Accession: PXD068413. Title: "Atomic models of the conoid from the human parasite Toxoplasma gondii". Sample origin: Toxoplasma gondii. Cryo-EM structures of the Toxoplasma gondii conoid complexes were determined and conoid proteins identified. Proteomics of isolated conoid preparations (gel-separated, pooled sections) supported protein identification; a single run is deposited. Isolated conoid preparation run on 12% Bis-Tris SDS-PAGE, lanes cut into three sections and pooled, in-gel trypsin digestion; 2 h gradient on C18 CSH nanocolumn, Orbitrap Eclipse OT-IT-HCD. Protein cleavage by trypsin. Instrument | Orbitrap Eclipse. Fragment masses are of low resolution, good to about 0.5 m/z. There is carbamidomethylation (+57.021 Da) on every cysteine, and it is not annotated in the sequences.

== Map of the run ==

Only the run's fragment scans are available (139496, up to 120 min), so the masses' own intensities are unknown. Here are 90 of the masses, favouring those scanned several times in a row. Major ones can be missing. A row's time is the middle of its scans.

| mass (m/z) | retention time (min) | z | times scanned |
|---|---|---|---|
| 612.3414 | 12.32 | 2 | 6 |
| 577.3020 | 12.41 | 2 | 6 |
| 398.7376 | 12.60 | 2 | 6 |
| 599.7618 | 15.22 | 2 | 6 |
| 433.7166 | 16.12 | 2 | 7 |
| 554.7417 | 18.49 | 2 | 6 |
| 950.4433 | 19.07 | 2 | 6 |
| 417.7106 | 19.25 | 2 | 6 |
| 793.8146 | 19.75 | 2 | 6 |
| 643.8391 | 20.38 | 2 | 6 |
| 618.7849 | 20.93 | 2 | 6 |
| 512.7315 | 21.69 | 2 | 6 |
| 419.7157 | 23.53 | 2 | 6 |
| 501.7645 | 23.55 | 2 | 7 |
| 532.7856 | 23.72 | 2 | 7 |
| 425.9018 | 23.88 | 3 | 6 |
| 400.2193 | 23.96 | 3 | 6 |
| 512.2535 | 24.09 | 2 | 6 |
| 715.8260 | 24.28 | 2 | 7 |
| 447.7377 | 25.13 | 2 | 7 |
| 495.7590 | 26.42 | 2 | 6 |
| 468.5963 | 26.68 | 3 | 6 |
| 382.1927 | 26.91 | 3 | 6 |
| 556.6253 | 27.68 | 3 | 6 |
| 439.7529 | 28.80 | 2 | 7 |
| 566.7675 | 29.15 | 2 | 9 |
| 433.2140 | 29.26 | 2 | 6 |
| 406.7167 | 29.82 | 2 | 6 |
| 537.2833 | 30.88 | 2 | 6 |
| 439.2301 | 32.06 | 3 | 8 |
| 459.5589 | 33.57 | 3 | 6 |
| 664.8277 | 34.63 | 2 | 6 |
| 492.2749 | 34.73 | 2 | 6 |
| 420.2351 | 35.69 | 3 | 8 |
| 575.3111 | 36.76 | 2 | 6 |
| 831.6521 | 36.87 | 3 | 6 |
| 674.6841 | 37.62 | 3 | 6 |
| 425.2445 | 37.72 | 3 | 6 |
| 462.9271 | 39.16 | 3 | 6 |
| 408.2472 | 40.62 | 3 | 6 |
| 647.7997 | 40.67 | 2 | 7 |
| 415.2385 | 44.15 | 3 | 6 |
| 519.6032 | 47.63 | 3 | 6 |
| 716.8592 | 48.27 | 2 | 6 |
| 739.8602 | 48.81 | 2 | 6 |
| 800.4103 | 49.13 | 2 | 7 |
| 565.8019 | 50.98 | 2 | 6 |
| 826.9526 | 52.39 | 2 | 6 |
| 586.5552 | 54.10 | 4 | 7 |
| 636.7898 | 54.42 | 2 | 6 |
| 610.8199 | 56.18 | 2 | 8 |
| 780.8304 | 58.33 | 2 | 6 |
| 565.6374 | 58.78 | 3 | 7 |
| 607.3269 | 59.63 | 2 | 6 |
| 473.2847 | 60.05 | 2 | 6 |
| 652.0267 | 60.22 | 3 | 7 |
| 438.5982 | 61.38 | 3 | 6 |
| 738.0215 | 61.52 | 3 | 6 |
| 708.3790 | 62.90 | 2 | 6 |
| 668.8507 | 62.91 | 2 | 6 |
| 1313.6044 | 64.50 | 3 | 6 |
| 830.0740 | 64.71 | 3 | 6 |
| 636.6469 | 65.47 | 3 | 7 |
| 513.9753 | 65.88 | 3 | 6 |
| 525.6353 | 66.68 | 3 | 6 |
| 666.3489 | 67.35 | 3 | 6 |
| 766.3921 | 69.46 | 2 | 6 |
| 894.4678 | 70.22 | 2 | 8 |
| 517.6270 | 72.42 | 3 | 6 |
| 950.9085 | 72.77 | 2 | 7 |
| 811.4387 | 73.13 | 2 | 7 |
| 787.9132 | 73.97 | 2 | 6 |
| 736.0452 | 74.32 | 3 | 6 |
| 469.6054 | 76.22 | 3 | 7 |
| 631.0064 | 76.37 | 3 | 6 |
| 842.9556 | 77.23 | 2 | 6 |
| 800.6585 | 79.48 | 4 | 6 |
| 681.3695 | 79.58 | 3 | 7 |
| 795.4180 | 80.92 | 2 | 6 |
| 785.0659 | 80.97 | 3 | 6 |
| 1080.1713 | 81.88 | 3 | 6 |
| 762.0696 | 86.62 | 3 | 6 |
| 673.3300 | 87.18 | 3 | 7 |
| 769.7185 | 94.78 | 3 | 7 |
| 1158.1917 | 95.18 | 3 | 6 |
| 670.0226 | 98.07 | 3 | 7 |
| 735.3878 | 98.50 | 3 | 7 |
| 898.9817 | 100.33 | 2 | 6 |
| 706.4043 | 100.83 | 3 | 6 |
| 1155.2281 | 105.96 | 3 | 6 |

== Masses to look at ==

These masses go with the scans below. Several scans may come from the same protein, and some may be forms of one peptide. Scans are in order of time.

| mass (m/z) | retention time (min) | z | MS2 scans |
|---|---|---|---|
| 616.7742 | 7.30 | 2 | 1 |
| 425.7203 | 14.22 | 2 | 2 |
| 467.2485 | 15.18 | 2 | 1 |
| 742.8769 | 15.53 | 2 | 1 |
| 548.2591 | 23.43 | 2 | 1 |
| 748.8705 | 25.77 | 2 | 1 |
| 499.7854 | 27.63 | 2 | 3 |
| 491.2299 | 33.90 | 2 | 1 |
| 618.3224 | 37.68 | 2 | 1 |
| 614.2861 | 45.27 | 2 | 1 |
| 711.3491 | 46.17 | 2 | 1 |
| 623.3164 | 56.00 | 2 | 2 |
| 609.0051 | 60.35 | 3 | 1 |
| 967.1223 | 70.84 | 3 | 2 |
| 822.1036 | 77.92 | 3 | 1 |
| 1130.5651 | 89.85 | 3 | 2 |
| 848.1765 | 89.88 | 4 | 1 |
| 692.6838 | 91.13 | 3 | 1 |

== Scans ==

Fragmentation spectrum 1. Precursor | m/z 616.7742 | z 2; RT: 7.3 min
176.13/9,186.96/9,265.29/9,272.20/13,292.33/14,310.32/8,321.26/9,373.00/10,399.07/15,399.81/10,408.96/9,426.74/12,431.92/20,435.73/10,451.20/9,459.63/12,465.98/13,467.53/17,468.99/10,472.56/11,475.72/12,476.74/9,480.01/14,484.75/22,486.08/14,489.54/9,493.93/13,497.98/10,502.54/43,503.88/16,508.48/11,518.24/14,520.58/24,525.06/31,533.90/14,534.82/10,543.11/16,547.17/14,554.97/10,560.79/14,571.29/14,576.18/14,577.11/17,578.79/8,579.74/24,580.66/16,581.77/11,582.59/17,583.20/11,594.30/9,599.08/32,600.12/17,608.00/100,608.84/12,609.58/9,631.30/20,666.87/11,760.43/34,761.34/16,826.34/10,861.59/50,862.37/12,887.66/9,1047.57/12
Interpretation: QGGETEEETPR (high, 99%)
Protein: RNA recognition motif-containing protein (TGME49_218600, S8G8S2)
Peak assignments:
  272.20 y(2)
  502.54 y(4)
  608.00 prec-H2O++
  631.30 y(5)
  760.43 y(6)
  761.34 y(6) M+1
  861.59 y(7)
  1047.57 y(9)

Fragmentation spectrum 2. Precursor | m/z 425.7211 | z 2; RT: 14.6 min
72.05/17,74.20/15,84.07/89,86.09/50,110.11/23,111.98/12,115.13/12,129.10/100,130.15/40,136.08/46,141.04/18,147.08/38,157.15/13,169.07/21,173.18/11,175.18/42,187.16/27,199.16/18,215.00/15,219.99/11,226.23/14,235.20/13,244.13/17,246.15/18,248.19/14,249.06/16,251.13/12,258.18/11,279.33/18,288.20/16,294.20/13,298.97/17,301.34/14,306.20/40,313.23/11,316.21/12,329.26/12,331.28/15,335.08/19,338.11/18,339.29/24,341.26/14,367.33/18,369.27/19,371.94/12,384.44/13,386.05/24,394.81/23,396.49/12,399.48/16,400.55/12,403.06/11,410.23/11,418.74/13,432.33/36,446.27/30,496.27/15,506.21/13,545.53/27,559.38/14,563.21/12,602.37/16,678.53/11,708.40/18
Interpretation: TM(ox)GLPSTK (high, 99%)
Protein: Uncharacterized protein (TGME49_270630, S8F1F9)
Peak assignments:
  74.20 a(1)
  86.09 imm. L/I
  129.10 y(1)-H2O
  147.08 y(1)
  248.19 y(2)
  249.06 b(2)
  288.20 b(3)-H2O
  306.20 b(3)
  335.08 y(3)
  432.33 y(4)
  545.53 y(5)
  602.37 y(6)

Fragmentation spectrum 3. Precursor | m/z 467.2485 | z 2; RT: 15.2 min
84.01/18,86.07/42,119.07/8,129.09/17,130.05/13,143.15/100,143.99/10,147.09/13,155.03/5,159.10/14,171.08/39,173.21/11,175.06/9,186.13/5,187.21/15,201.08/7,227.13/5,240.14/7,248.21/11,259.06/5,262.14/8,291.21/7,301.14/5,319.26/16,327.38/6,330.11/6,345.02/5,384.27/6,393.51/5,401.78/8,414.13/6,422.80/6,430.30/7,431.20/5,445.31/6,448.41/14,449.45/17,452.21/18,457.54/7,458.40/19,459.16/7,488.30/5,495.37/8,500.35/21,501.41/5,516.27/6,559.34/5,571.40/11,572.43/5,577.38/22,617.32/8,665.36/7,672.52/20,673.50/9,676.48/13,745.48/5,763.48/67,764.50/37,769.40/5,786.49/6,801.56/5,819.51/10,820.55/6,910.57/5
Interpretation: AVSVEEATK (high, 99%)
Protein: Rab11 (rab11, Q7Z160)
Peak assignments:
  129.09 y(1)-H2O
  143.15 a(2)
  147.09 y(1)
  171.08 b(2)
  240.14 b(3)-H2O
  248.21 y(2)
  319.26 y(3)
  430.30 y(4)-H2O
  448.41 y(4)
  458.40 prec-H2O++
  559.34 y(5)-H2O
  577.38 y(5)
  676.48 y(6)
  745.48 y(7)-H2O
  763.48 y(7)
  764.50 y(7) M+1
  769.40 b(8)-H2O

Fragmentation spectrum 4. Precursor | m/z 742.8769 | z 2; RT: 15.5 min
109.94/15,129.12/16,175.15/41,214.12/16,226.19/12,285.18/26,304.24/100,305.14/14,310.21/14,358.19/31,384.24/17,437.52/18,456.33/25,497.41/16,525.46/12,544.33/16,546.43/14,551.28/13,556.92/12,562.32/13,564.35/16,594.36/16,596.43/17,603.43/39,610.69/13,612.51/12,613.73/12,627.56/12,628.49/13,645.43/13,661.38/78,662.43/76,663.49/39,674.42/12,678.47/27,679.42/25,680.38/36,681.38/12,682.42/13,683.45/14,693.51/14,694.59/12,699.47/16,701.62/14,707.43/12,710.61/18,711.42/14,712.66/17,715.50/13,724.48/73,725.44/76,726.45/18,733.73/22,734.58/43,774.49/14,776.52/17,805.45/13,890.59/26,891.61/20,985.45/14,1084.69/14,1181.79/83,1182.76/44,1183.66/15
Interpretation: VNAVVESNRPDER (high, 99%)
Protein: 26s proteasome regulatory complex subunit, putative (TGME49_238180, S8GGC2)
Peak assignments:
  175.15 y(1)
  214.12 b(2)
  285.18 b(3)
  304.24 y(2)
  384.24 b(4)
  437.52 y(7)++
  551.28 y(9)++
  594.36 b(6)-H2O
  612.51 b(6)
  682.42 b(7)-NH3
  693.51 y(12)++
  699.47 b(7)
  733.73 prec-H2O++
  985.45 y(8)-NH3
  1181.79 b(11)
  1182.76 b(11) M+1

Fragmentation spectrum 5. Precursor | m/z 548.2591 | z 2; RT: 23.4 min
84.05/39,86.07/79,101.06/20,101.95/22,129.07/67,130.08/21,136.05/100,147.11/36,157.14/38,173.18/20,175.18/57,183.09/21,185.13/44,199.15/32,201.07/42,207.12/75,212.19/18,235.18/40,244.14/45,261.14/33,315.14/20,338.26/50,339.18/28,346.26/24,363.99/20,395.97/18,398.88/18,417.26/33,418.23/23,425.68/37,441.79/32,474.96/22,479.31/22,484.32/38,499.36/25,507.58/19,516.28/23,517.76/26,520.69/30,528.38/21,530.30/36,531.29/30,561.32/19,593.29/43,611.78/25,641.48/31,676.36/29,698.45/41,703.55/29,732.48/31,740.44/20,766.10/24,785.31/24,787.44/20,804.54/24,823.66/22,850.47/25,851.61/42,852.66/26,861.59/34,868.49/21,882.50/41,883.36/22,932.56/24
Interpretation: YAEWEAAQK (high, 99%)
Protein: Crooked neck family 1 protein isoform 2, putative (TGME49_269200, S8EY47)
Peak assignments:
  129.07 y(1)-H2O
  147.11 y(1)
  207.12 a(2)
  235.18 b(2)
  346.26 y(3)
  363.99 b(3)
  417.26 y(4)
  528.38 y(5)-H2O
  732.48 y(6)
  861.59 y(7)
  932.56 y(8)

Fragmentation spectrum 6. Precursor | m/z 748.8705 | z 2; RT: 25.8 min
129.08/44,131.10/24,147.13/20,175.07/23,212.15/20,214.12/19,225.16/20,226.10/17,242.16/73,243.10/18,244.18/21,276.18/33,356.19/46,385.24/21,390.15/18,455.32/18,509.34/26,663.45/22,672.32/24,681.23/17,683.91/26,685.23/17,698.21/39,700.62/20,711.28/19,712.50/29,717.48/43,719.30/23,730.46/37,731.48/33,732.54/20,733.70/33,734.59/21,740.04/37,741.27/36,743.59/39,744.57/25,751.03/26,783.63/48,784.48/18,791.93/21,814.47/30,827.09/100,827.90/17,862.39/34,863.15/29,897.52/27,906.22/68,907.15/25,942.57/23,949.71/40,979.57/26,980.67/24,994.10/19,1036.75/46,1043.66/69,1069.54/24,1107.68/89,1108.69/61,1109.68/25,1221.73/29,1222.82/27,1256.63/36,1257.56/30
Interpretation: M(ox)KNPNYFVNPTR (fairly high, 90%)
Protein: RNA recognition motif-containing protein (TGME49_218600, S8G8S2)
Peak assignments:
  175.07 y(1)
  276.18 y(2) or b(2)
  390.15 b(3)
  733.70 y(6)
  740.04 prec-H2O++
  1107.68 y(9)
  1108.69 y(9) M+1
  1221.73 y(10) or b(10)

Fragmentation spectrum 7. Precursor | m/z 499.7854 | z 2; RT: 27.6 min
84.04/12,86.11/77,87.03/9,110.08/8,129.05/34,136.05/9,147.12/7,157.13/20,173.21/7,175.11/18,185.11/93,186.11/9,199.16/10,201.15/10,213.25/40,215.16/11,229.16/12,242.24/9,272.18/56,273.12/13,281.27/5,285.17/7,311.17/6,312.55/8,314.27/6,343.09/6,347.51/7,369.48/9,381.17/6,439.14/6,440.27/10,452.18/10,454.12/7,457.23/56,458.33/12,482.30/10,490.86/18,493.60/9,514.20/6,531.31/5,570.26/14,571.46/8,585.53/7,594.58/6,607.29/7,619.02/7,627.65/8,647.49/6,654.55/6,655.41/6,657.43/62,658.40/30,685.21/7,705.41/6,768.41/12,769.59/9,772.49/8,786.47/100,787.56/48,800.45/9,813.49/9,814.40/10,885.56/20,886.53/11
Interpretation: IVESLPNAR (high, 99%)
Protein: Crooked neck family 1 protein isoform 2, putative (TGME49_269200, S8EY47)
Peak assignments:
  157.13 y(1)-H2O
  175.11 y(1)
  185.11 a(2)
  213.25 b(2)
  229.16 y(2)-NH3 or y(4)++
  314.27 a(3)
  440.27 y(4)-NH3
  457.23 y(4)
  458.33 y(4) M+1
  490.86 prec-H2O++
  570.26 y(5)
  657.43 y(6)
  658.40 y(6) M+1
  768.41 y(7)-H2O
  786.47 y(7)
  787.56 y(7) M+1
  885.56 y(8)
  886.53 y(8) M+1

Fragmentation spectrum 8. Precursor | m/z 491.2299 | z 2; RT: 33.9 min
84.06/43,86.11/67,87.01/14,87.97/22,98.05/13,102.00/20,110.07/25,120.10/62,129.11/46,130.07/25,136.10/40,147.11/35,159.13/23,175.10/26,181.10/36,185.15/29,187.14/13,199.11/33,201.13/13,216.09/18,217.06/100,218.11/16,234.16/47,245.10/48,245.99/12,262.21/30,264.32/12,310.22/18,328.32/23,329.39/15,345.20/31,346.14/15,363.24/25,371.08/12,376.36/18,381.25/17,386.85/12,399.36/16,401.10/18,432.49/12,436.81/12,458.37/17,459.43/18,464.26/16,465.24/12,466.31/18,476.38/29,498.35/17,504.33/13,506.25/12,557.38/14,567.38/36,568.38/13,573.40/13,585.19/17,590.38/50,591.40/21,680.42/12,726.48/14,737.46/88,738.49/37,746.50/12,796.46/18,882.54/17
Interpretation: DEFNLESK (high, 98%)
Protein: Rab11 (rab11, Q7Z160)
Peak assignments:
  86.11 imm. L/I
  120.10 imm. F
  129.11 y(1)-H2O
  147.11 y(1)
  217.06 a(2)
  234.16 y(2)
  245.10 b(2)
  363.24 y(3)
  476.38 y(4)
  506.25 b(4)
  590.38 y(5)
  591.40 y(5) M+1
  737.46 y(6)
  738.49 y(6) M+1

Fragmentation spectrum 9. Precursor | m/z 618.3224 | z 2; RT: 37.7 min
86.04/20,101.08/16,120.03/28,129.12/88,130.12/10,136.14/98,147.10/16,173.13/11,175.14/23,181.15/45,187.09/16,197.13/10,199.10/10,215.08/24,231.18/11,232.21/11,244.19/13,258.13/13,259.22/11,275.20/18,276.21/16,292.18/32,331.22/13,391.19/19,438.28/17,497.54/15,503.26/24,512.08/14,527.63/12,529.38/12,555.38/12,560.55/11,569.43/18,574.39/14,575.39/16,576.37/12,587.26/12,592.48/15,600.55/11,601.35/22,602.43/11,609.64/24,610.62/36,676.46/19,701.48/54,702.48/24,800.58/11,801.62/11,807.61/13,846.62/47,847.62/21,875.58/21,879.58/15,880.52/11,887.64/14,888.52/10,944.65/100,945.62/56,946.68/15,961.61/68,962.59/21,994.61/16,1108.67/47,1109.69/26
Interpretation: YQGSVGDVVVGR (high, 99%)
Protein: Exosome component 2, putative (TGME49_224860, S8G5N6)
Peak assignments:
  175.14 y(1)
  215.08 y(2)-NH3
  275.20 b(2)-NH3
  292.18 b(2)
  331.22 y(3) or b(3)-H2O
  529.38 y(5)
  574.39 b(6)-H2O
  575.39 b(6)-NH3
  592.48 b(6)
  609.64 prec-H2O++
  701.48 y(7)
  702.48 y(7) M+1
  800.58 y(8)
  887.64 y(9)
  888.52 y(9) M+1
  944.65 y(10)
  945.62 y(10) M+1

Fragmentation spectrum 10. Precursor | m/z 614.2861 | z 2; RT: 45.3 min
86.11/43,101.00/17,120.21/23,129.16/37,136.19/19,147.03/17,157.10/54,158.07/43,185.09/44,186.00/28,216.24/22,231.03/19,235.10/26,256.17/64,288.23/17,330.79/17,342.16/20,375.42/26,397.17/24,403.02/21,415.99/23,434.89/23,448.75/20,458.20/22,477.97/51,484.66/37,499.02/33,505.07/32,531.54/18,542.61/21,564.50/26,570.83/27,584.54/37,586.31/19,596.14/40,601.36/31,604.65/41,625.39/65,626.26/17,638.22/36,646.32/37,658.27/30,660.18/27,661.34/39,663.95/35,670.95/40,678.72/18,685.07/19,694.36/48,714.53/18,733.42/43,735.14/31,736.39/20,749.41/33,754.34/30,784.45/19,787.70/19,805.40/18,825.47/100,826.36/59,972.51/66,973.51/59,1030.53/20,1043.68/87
Interpretation: SPAFAEFESSR (high, 99%)
Protein: RNA recognition motif-containing protein (TGME49_218600, S8G8S2)
Peak assignments:
  120.21 imm. F
  157.10 a(2) or y(1)-H2O
  185.09 b(2)
  256.17 b(3)
  570.83 y(10)++
  625.39 y(5)
  626.26 y(5) M+1
  754.34 y(6)
  825.47 y(7)
  826.36 y(7) M+1
  972.51 y(8)
  1043.68 y(9)

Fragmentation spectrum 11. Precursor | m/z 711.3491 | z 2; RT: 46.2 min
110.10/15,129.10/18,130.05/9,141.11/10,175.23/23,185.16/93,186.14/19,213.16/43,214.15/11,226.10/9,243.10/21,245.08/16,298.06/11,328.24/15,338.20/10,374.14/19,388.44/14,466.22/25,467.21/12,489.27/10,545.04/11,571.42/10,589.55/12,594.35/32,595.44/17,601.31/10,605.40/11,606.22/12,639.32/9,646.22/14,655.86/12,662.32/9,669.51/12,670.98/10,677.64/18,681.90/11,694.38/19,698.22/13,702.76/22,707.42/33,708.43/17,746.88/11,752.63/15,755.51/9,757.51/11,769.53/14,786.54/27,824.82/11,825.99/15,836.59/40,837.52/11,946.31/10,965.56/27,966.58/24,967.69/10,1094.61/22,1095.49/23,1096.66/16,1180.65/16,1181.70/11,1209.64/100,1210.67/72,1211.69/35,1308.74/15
Interpretation: IVDEEELQQYR (high, 99%)
Protein: Crooked neck family 1 protein isoform 2, putative (TGME49_269200, S8EY47)
Peak assignments:
  175.23 y(1)
  185.16 a(2)
  213.16 b(2)
  328.24 b(3)
  338.20 y(2)
  466.22 y(3)
  594.35 y(4)
  605.40 y(9)++
  707.42 y(5)
  708.43 y(5) M+1
  836.59 y(6)
  837.52 y(6) M+1
  965.56 y(7)
  1094.61 y(8)
  1209.64 y(9)
  1210.67 y(9) M+1
  1308.74 y(10)

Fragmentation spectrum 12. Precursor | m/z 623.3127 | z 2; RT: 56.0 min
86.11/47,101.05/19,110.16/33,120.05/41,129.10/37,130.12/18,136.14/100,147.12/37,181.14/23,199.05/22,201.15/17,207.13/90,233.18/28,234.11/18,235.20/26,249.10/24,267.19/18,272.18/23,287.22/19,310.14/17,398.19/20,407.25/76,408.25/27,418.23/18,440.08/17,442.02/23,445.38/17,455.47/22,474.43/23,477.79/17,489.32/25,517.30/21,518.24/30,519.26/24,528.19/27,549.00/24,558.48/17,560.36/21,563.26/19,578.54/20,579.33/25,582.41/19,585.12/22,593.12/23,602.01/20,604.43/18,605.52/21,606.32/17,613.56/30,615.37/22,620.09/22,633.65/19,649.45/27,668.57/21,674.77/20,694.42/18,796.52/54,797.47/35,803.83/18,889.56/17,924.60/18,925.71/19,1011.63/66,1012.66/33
Interpretation: AYSQFLEPYK (high, 99%)
Protein: 26s proteasome regulatory complex subunit, putative (TGME49_238180, S8GGC2)
Peak assignments:
  86.11 imm. L/I
  120.05 imm. F
  129.10 y(1)-H2O
  136.14 imm. Y
  147.12 y(1)
  207.13 a(2)
  235.20 b(2)
  310.14 y(2)
  407.25 y(3)
  408.25 y(3) M+1
  579.33 b(5)-H2O
  649.45 y(5)
  796.52 y(6)
  797.47 y(6) M+1
  924.60 y(7)
  1011.63 y(8)
  1012.66 y(8) M+1

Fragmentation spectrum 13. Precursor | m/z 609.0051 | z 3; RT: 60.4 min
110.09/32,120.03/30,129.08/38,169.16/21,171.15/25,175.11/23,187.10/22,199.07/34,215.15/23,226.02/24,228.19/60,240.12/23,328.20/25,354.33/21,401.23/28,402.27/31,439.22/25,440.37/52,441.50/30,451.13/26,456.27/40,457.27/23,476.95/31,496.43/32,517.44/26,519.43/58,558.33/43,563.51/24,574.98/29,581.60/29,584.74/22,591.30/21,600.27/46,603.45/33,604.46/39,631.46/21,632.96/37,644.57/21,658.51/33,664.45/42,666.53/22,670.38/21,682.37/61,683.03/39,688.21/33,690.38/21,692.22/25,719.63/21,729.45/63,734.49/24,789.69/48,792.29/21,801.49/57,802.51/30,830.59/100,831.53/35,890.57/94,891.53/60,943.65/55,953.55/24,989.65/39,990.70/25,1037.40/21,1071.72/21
Interpretation: NKM(ox)PAPVQITAEQLLR (high, 99%)
Protein: Crooked neck family 1 protein isoform 2, putative (TGME49_269200, S8EY47)
Peak assignments:
  175.11 y(1)
  215.15 a(2)
  328.20 b(6)++
  401.23 y(3)
  558.33 b(5)
  584.74 b(11)++
  603.45 prec-H2O+++
  658.51 y(5)
  670.38 y(12)++
  729.45 y(6)
  792.29 y(14)++
  830.59 y(7)
  831.53 y(7) M+1
  943.65 y(8)
  1071.72 y(9)

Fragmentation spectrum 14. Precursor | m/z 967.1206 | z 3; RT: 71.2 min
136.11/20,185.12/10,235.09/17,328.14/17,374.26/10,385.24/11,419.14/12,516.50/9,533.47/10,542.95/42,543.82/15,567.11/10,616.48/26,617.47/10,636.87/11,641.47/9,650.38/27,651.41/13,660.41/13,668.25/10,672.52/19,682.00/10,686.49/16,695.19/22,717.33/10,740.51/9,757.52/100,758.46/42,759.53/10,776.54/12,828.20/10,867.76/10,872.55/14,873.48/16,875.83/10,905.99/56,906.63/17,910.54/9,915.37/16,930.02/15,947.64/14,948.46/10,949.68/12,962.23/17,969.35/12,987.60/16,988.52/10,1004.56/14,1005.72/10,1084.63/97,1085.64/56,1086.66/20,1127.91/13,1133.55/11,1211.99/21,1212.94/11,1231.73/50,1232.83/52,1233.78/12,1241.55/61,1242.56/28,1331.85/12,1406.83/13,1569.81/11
Interpretation: DKESGAESTVETTAYVFPDDPGSAANLK (high, 99%)
Protein: Crooked neck family 1 protein isoform 2, putative (TGME49_269200, S8EY47)
Peak assignments:
  136.11 imm. Y
  374.26 y(3)
  516.50 y(5)
  542.95 y(11)++
  616.48 y(12)++
  660.41 y(7)
  717.33 b(7)
  740.51 y(8)-NH3
  757.52 y(8)
  758.46 y(8) M+1
  776.54 b(15)-H2O++ or a(8)
  872.55 y(9)
  987.60 y(10)
  988.52 y(10) M+1
  1004.56 b(10)
  1005.72 b(10) M+1
  1084.63 y(11)
  1085.64 y(11) M+1
  1133.55 b(11)
  1231.73 y(12)
  1406.83 b(14)
  1569.81 b(15)

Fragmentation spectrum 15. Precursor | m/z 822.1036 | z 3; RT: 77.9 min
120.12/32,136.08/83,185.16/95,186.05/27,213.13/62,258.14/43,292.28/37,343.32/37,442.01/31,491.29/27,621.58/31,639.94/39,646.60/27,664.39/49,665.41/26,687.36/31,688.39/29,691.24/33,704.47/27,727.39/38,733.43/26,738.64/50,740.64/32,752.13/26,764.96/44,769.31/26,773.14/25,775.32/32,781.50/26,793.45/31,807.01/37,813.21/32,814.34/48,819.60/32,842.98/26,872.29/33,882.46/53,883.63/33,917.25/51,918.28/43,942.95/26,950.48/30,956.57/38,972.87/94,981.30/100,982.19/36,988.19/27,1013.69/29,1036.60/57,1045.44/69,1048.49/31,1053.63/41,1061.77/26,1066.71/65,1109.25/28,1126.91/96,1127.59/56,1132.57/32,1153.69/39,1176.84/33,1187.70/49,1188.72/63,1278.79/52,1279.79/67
Interpretation: VIYQQALEQLPKGESDLLYEK (high, 99%)
Protein: Crooked neck family 1 protein isoform 2, putative (TGME49_269200, S8EY47)
Peak assignments:
  136.08 imm. Y
  185.16 a(2)
  213.13 b(2)
  639.94 y(11)++
  842.98 b(15)++
  917.25 y(16)++
  981.30 y(17)++
  1013.69 b(18)++
  1045.44 y(18)++
  1053.63 y(9)
  1126.91 y(19)++
  1278.79 y(11)

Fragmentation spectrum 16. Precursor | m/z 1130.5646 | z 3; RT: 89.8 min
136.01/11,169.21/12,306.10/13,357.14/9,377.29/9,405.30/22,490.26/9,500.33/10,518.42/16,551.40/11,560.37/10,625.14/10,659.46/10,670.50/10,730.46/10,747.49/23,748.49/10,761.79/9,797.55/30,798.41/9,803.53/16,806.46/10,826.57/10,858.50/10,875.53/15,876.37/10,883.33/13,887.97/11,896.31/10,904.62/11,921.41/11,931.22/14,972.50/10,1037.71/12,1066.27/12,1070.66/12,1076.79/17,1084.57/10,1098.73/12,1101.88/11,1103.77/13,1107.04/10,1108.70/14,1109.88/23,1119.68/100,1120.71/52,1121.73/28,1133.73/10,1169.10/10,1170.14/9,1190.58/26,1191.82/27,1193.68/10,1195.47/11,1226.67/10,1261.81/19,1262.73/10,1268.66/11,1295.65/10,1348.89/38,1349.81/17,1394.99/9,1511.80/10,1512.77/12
Interpretation: SAFVIFKDEASAQQALTAYSAAPFQGTQSAAGR (high, 99%)
Protein: RNA recognition motif-containing protein (TGME49_218600, S8G8S2)
Peak assignments:
  377.29 a(4)
  405.30 b(4)
  500.33 b(5)-H2O
  518.42 b(5)
  560.37 y(11)++
  730.46 y(8)-NH3
  747.49 y(8)
  748.49 y(8) M+1
  797.55 b(15)++
  858.50 y(9)-NH3
  875.53 y(9)
  876.37 y(9) M+1
  904.62 b(17)++
  931.22 b(18)-H2O++
  1037.71 b(9)
  1101.88 y(32)+++
  1108.70 b(10)
  1119.68 y(11)
  1120.71 y(11) M+1
  1190.58 y(12)
  1261.81 y(13)
  1262.73 y(13) M+1
  1348.89 y(14)
  1349.81 y(14) M+1
  1511.80 y(15)
  1512.77 y(15) M+1

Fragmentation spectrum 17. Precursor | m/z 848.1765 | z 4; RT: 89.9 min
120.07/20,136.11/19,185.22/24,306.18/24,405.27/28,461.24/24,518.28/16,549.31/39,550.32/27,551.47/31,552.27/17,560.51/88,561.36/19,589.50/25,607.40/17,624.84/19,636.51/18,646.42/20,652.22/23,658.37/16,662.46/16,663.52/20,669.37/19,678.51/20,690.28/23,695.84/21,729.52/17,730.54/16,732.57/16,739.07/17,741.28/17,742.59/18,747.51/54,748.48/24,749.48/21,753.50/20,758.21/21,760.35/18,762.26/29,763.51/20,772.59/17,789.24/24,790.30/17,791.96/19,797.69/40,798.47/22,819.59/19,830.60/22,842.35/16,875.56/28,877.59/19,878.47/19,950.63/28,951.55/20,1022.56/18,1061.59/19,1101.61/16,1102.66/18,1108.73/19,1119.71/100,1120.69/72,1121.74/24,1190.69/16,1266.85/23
Same neutral mass as scan 16, at another charge and at about the same time. Shared peaks include scan 16's b(5), b(10), b(15)++, y(8), y(9), y(11), y(11)++ and y(12).
Interpretation: SAFVIFKDEASAQQALTAYSAAPFQGTQSAAGR (high, 99%)
Protein: RNA recognition motif-containing protein (TGME49_218600, S8G8S2)
Peak assignments:
  120.07 imm. F
  136.11 imm. Y
  306.18 b(3)
  405.27 b(4)
  461.24 y(5)
  518.28 b(5)
  560.51 y(11)++
  589.50 y(6)
  690.28 y(7)
  729.52 y(8)-H2O
  747.51 y(8)
  748.48 y(8) M+1
  762.26 b(14)++
  791.96 y(16)++
  797.69 b(15)++
  875.56 y(9)
  1022.56 y(10)
  1102.66 y(11)-NH3
  1108.73 b(10)
  1119.71 y(11)
  1120.69 y(11) M+1
  1190.69 y(12)
  1266.85 b(12)

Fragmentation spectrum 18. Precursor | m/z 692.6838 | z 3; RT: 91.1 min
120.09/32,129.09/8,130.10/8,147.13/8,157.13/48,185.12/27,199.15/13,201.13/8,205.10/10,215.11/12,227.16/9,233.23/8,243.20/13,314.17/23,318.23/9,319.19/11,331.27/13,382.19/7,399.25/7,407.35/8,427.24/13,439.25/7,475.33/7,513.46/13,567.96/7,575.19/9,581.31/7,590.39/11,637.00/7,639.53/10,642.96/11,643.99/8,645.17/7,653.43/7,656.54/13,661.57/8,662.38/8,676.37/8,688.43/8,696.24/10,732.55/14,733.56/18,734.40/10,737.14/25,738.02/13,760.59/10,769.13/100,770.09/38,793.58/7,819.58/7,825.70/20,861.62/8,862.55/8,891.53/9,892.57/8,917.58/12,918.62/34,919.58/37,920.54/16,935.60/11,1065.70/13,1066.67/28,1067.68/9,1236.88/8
Interpretation: AIELLPEDM(ox)LDEHFFLK (high, 99%)
Protein: Crooked neck family 1 protein isoform 2, putative (TGME49_269200, S8EY47)
Peak assignments:
  120.09 imm. F
  129.09 y(1)-H2O
  130.10 y(1)-NH3
  147.13 y(1)
  157.13 a(2)
  185.12 b(2)
  243.20 y(2)-NH3
  314.17 b(3)
  407.35 y(3)
  427.24 b(4)
  769.13 y(12)++
  825.70 y(13)++
  935.60 y(7)

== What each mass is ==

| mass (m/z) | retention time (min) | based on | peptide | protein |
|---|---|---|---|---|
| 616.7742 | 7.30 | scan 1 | QGGETEEETPR | RNA recognition motif-containing protein (S8G8S2) |
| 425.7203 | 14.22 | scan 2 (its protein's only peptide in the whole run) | TM(ox)GLPSTK | Uncharacterized protein (S8F1F9) (rests on one peptide) |
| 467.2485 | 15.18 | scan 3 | AVSVEEATK | rab11 |
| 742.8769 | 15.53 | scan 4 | VNAVVESNRPDER | 26s proteasome regulatory complex subunit, putative (S8GGC2) |
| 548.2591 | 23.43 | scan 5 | YAEWEAAQK | Crooked neck family 1 protein isoform 2, putative (S8EY47) |
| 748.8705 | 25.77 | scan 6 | M(ox)KNPNYFVNPTR | RNA recognition motif-containing protein (S8G8S2) |
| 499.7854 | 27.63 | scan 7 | IVESLPNAR | Crooked neck family 1 protein isoform 2, putative (S8EY47) |
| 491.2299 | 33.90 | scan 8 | DEFNLESK | rab11 |
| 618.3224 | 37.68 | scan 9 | YQGSVGDVVVGR | Exosome component 2, putative (S8G5N6) |
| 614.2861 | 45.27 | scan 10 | SPAFAEFESSR | RNA recognition motif-containing protein (S8G8S2) |
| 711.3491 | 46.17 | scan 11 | IVDEEELQQYR | Crooked neck family 1 protein isoform 2, putative (S8EY47) |
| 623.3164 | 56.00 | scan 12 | AYSQFLEPYK | 26s proteasome regulatory complex subunit, putative (S8GGC2) |
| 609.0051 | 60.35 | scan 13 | NKM(ox)PAPVQITAEQLLR | Crooked neck family 1 protein isoform 2, putative (S8EY47) |
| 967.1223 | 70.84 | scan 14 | DKESGAESTVETTAYVFPDDPGSAANLK | Crooked neck family 1 protein isoform 2, putative (S8EY47) |
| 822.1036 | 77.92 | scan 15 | VIYQQALEQLPKGESDLLYEK | Crooked neck family 1 protein isoform 2, putative (S8EY47) |
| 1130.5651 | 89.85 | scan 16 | SAFVIFKDEASAQQALTAYSAAPFQGTQSAAGR | RNA recognition motif-containing protein (S8G8S2) |
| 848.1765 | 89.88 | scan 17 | SAFVIFKDEASAQQALTAYSAAPFQGTQSAAGR | RNA recognition motif-containing protein (S8G8S2) |
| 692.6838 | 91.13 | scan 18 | AIELLPEDM(ox)LDEHFFLK | Crooked neck family 1 protein isoform 2, putative (S8EY47) |

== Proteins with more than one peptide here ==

- Scans 1, 6, 10, 16 and 17: 4 peptides of RNA recognition motif-containing protein (TGME49_218600, S8G8S2). These scans cover residues 205-237, 365-376, 402-412 and 533-543 of its 752 residues.
- Scans 3 and 8: 2 peptides of Rab11 (rab11, Q7Z160). These scans cover residues 34-41 and 134-142 of its 219 residues.
- Scans 4 and 12: 2 peptides of 26s proteasome regulatory complex subunit, putative (TGME49_238180, S8GGC2). These scans cover residues 331-340 and 378-390 of its 417 residues.
- Scans 5, 7, 11, 13, 14, 15 and 18: 7 peptides of Crooked neck family 1 protein isoform 2, putative (TGME49_269200, S8EY47). These scans cover residues 35-50, 69-79, 103-111, 257-273, 289-309, 577-585 and 643-670 of its 686 residues.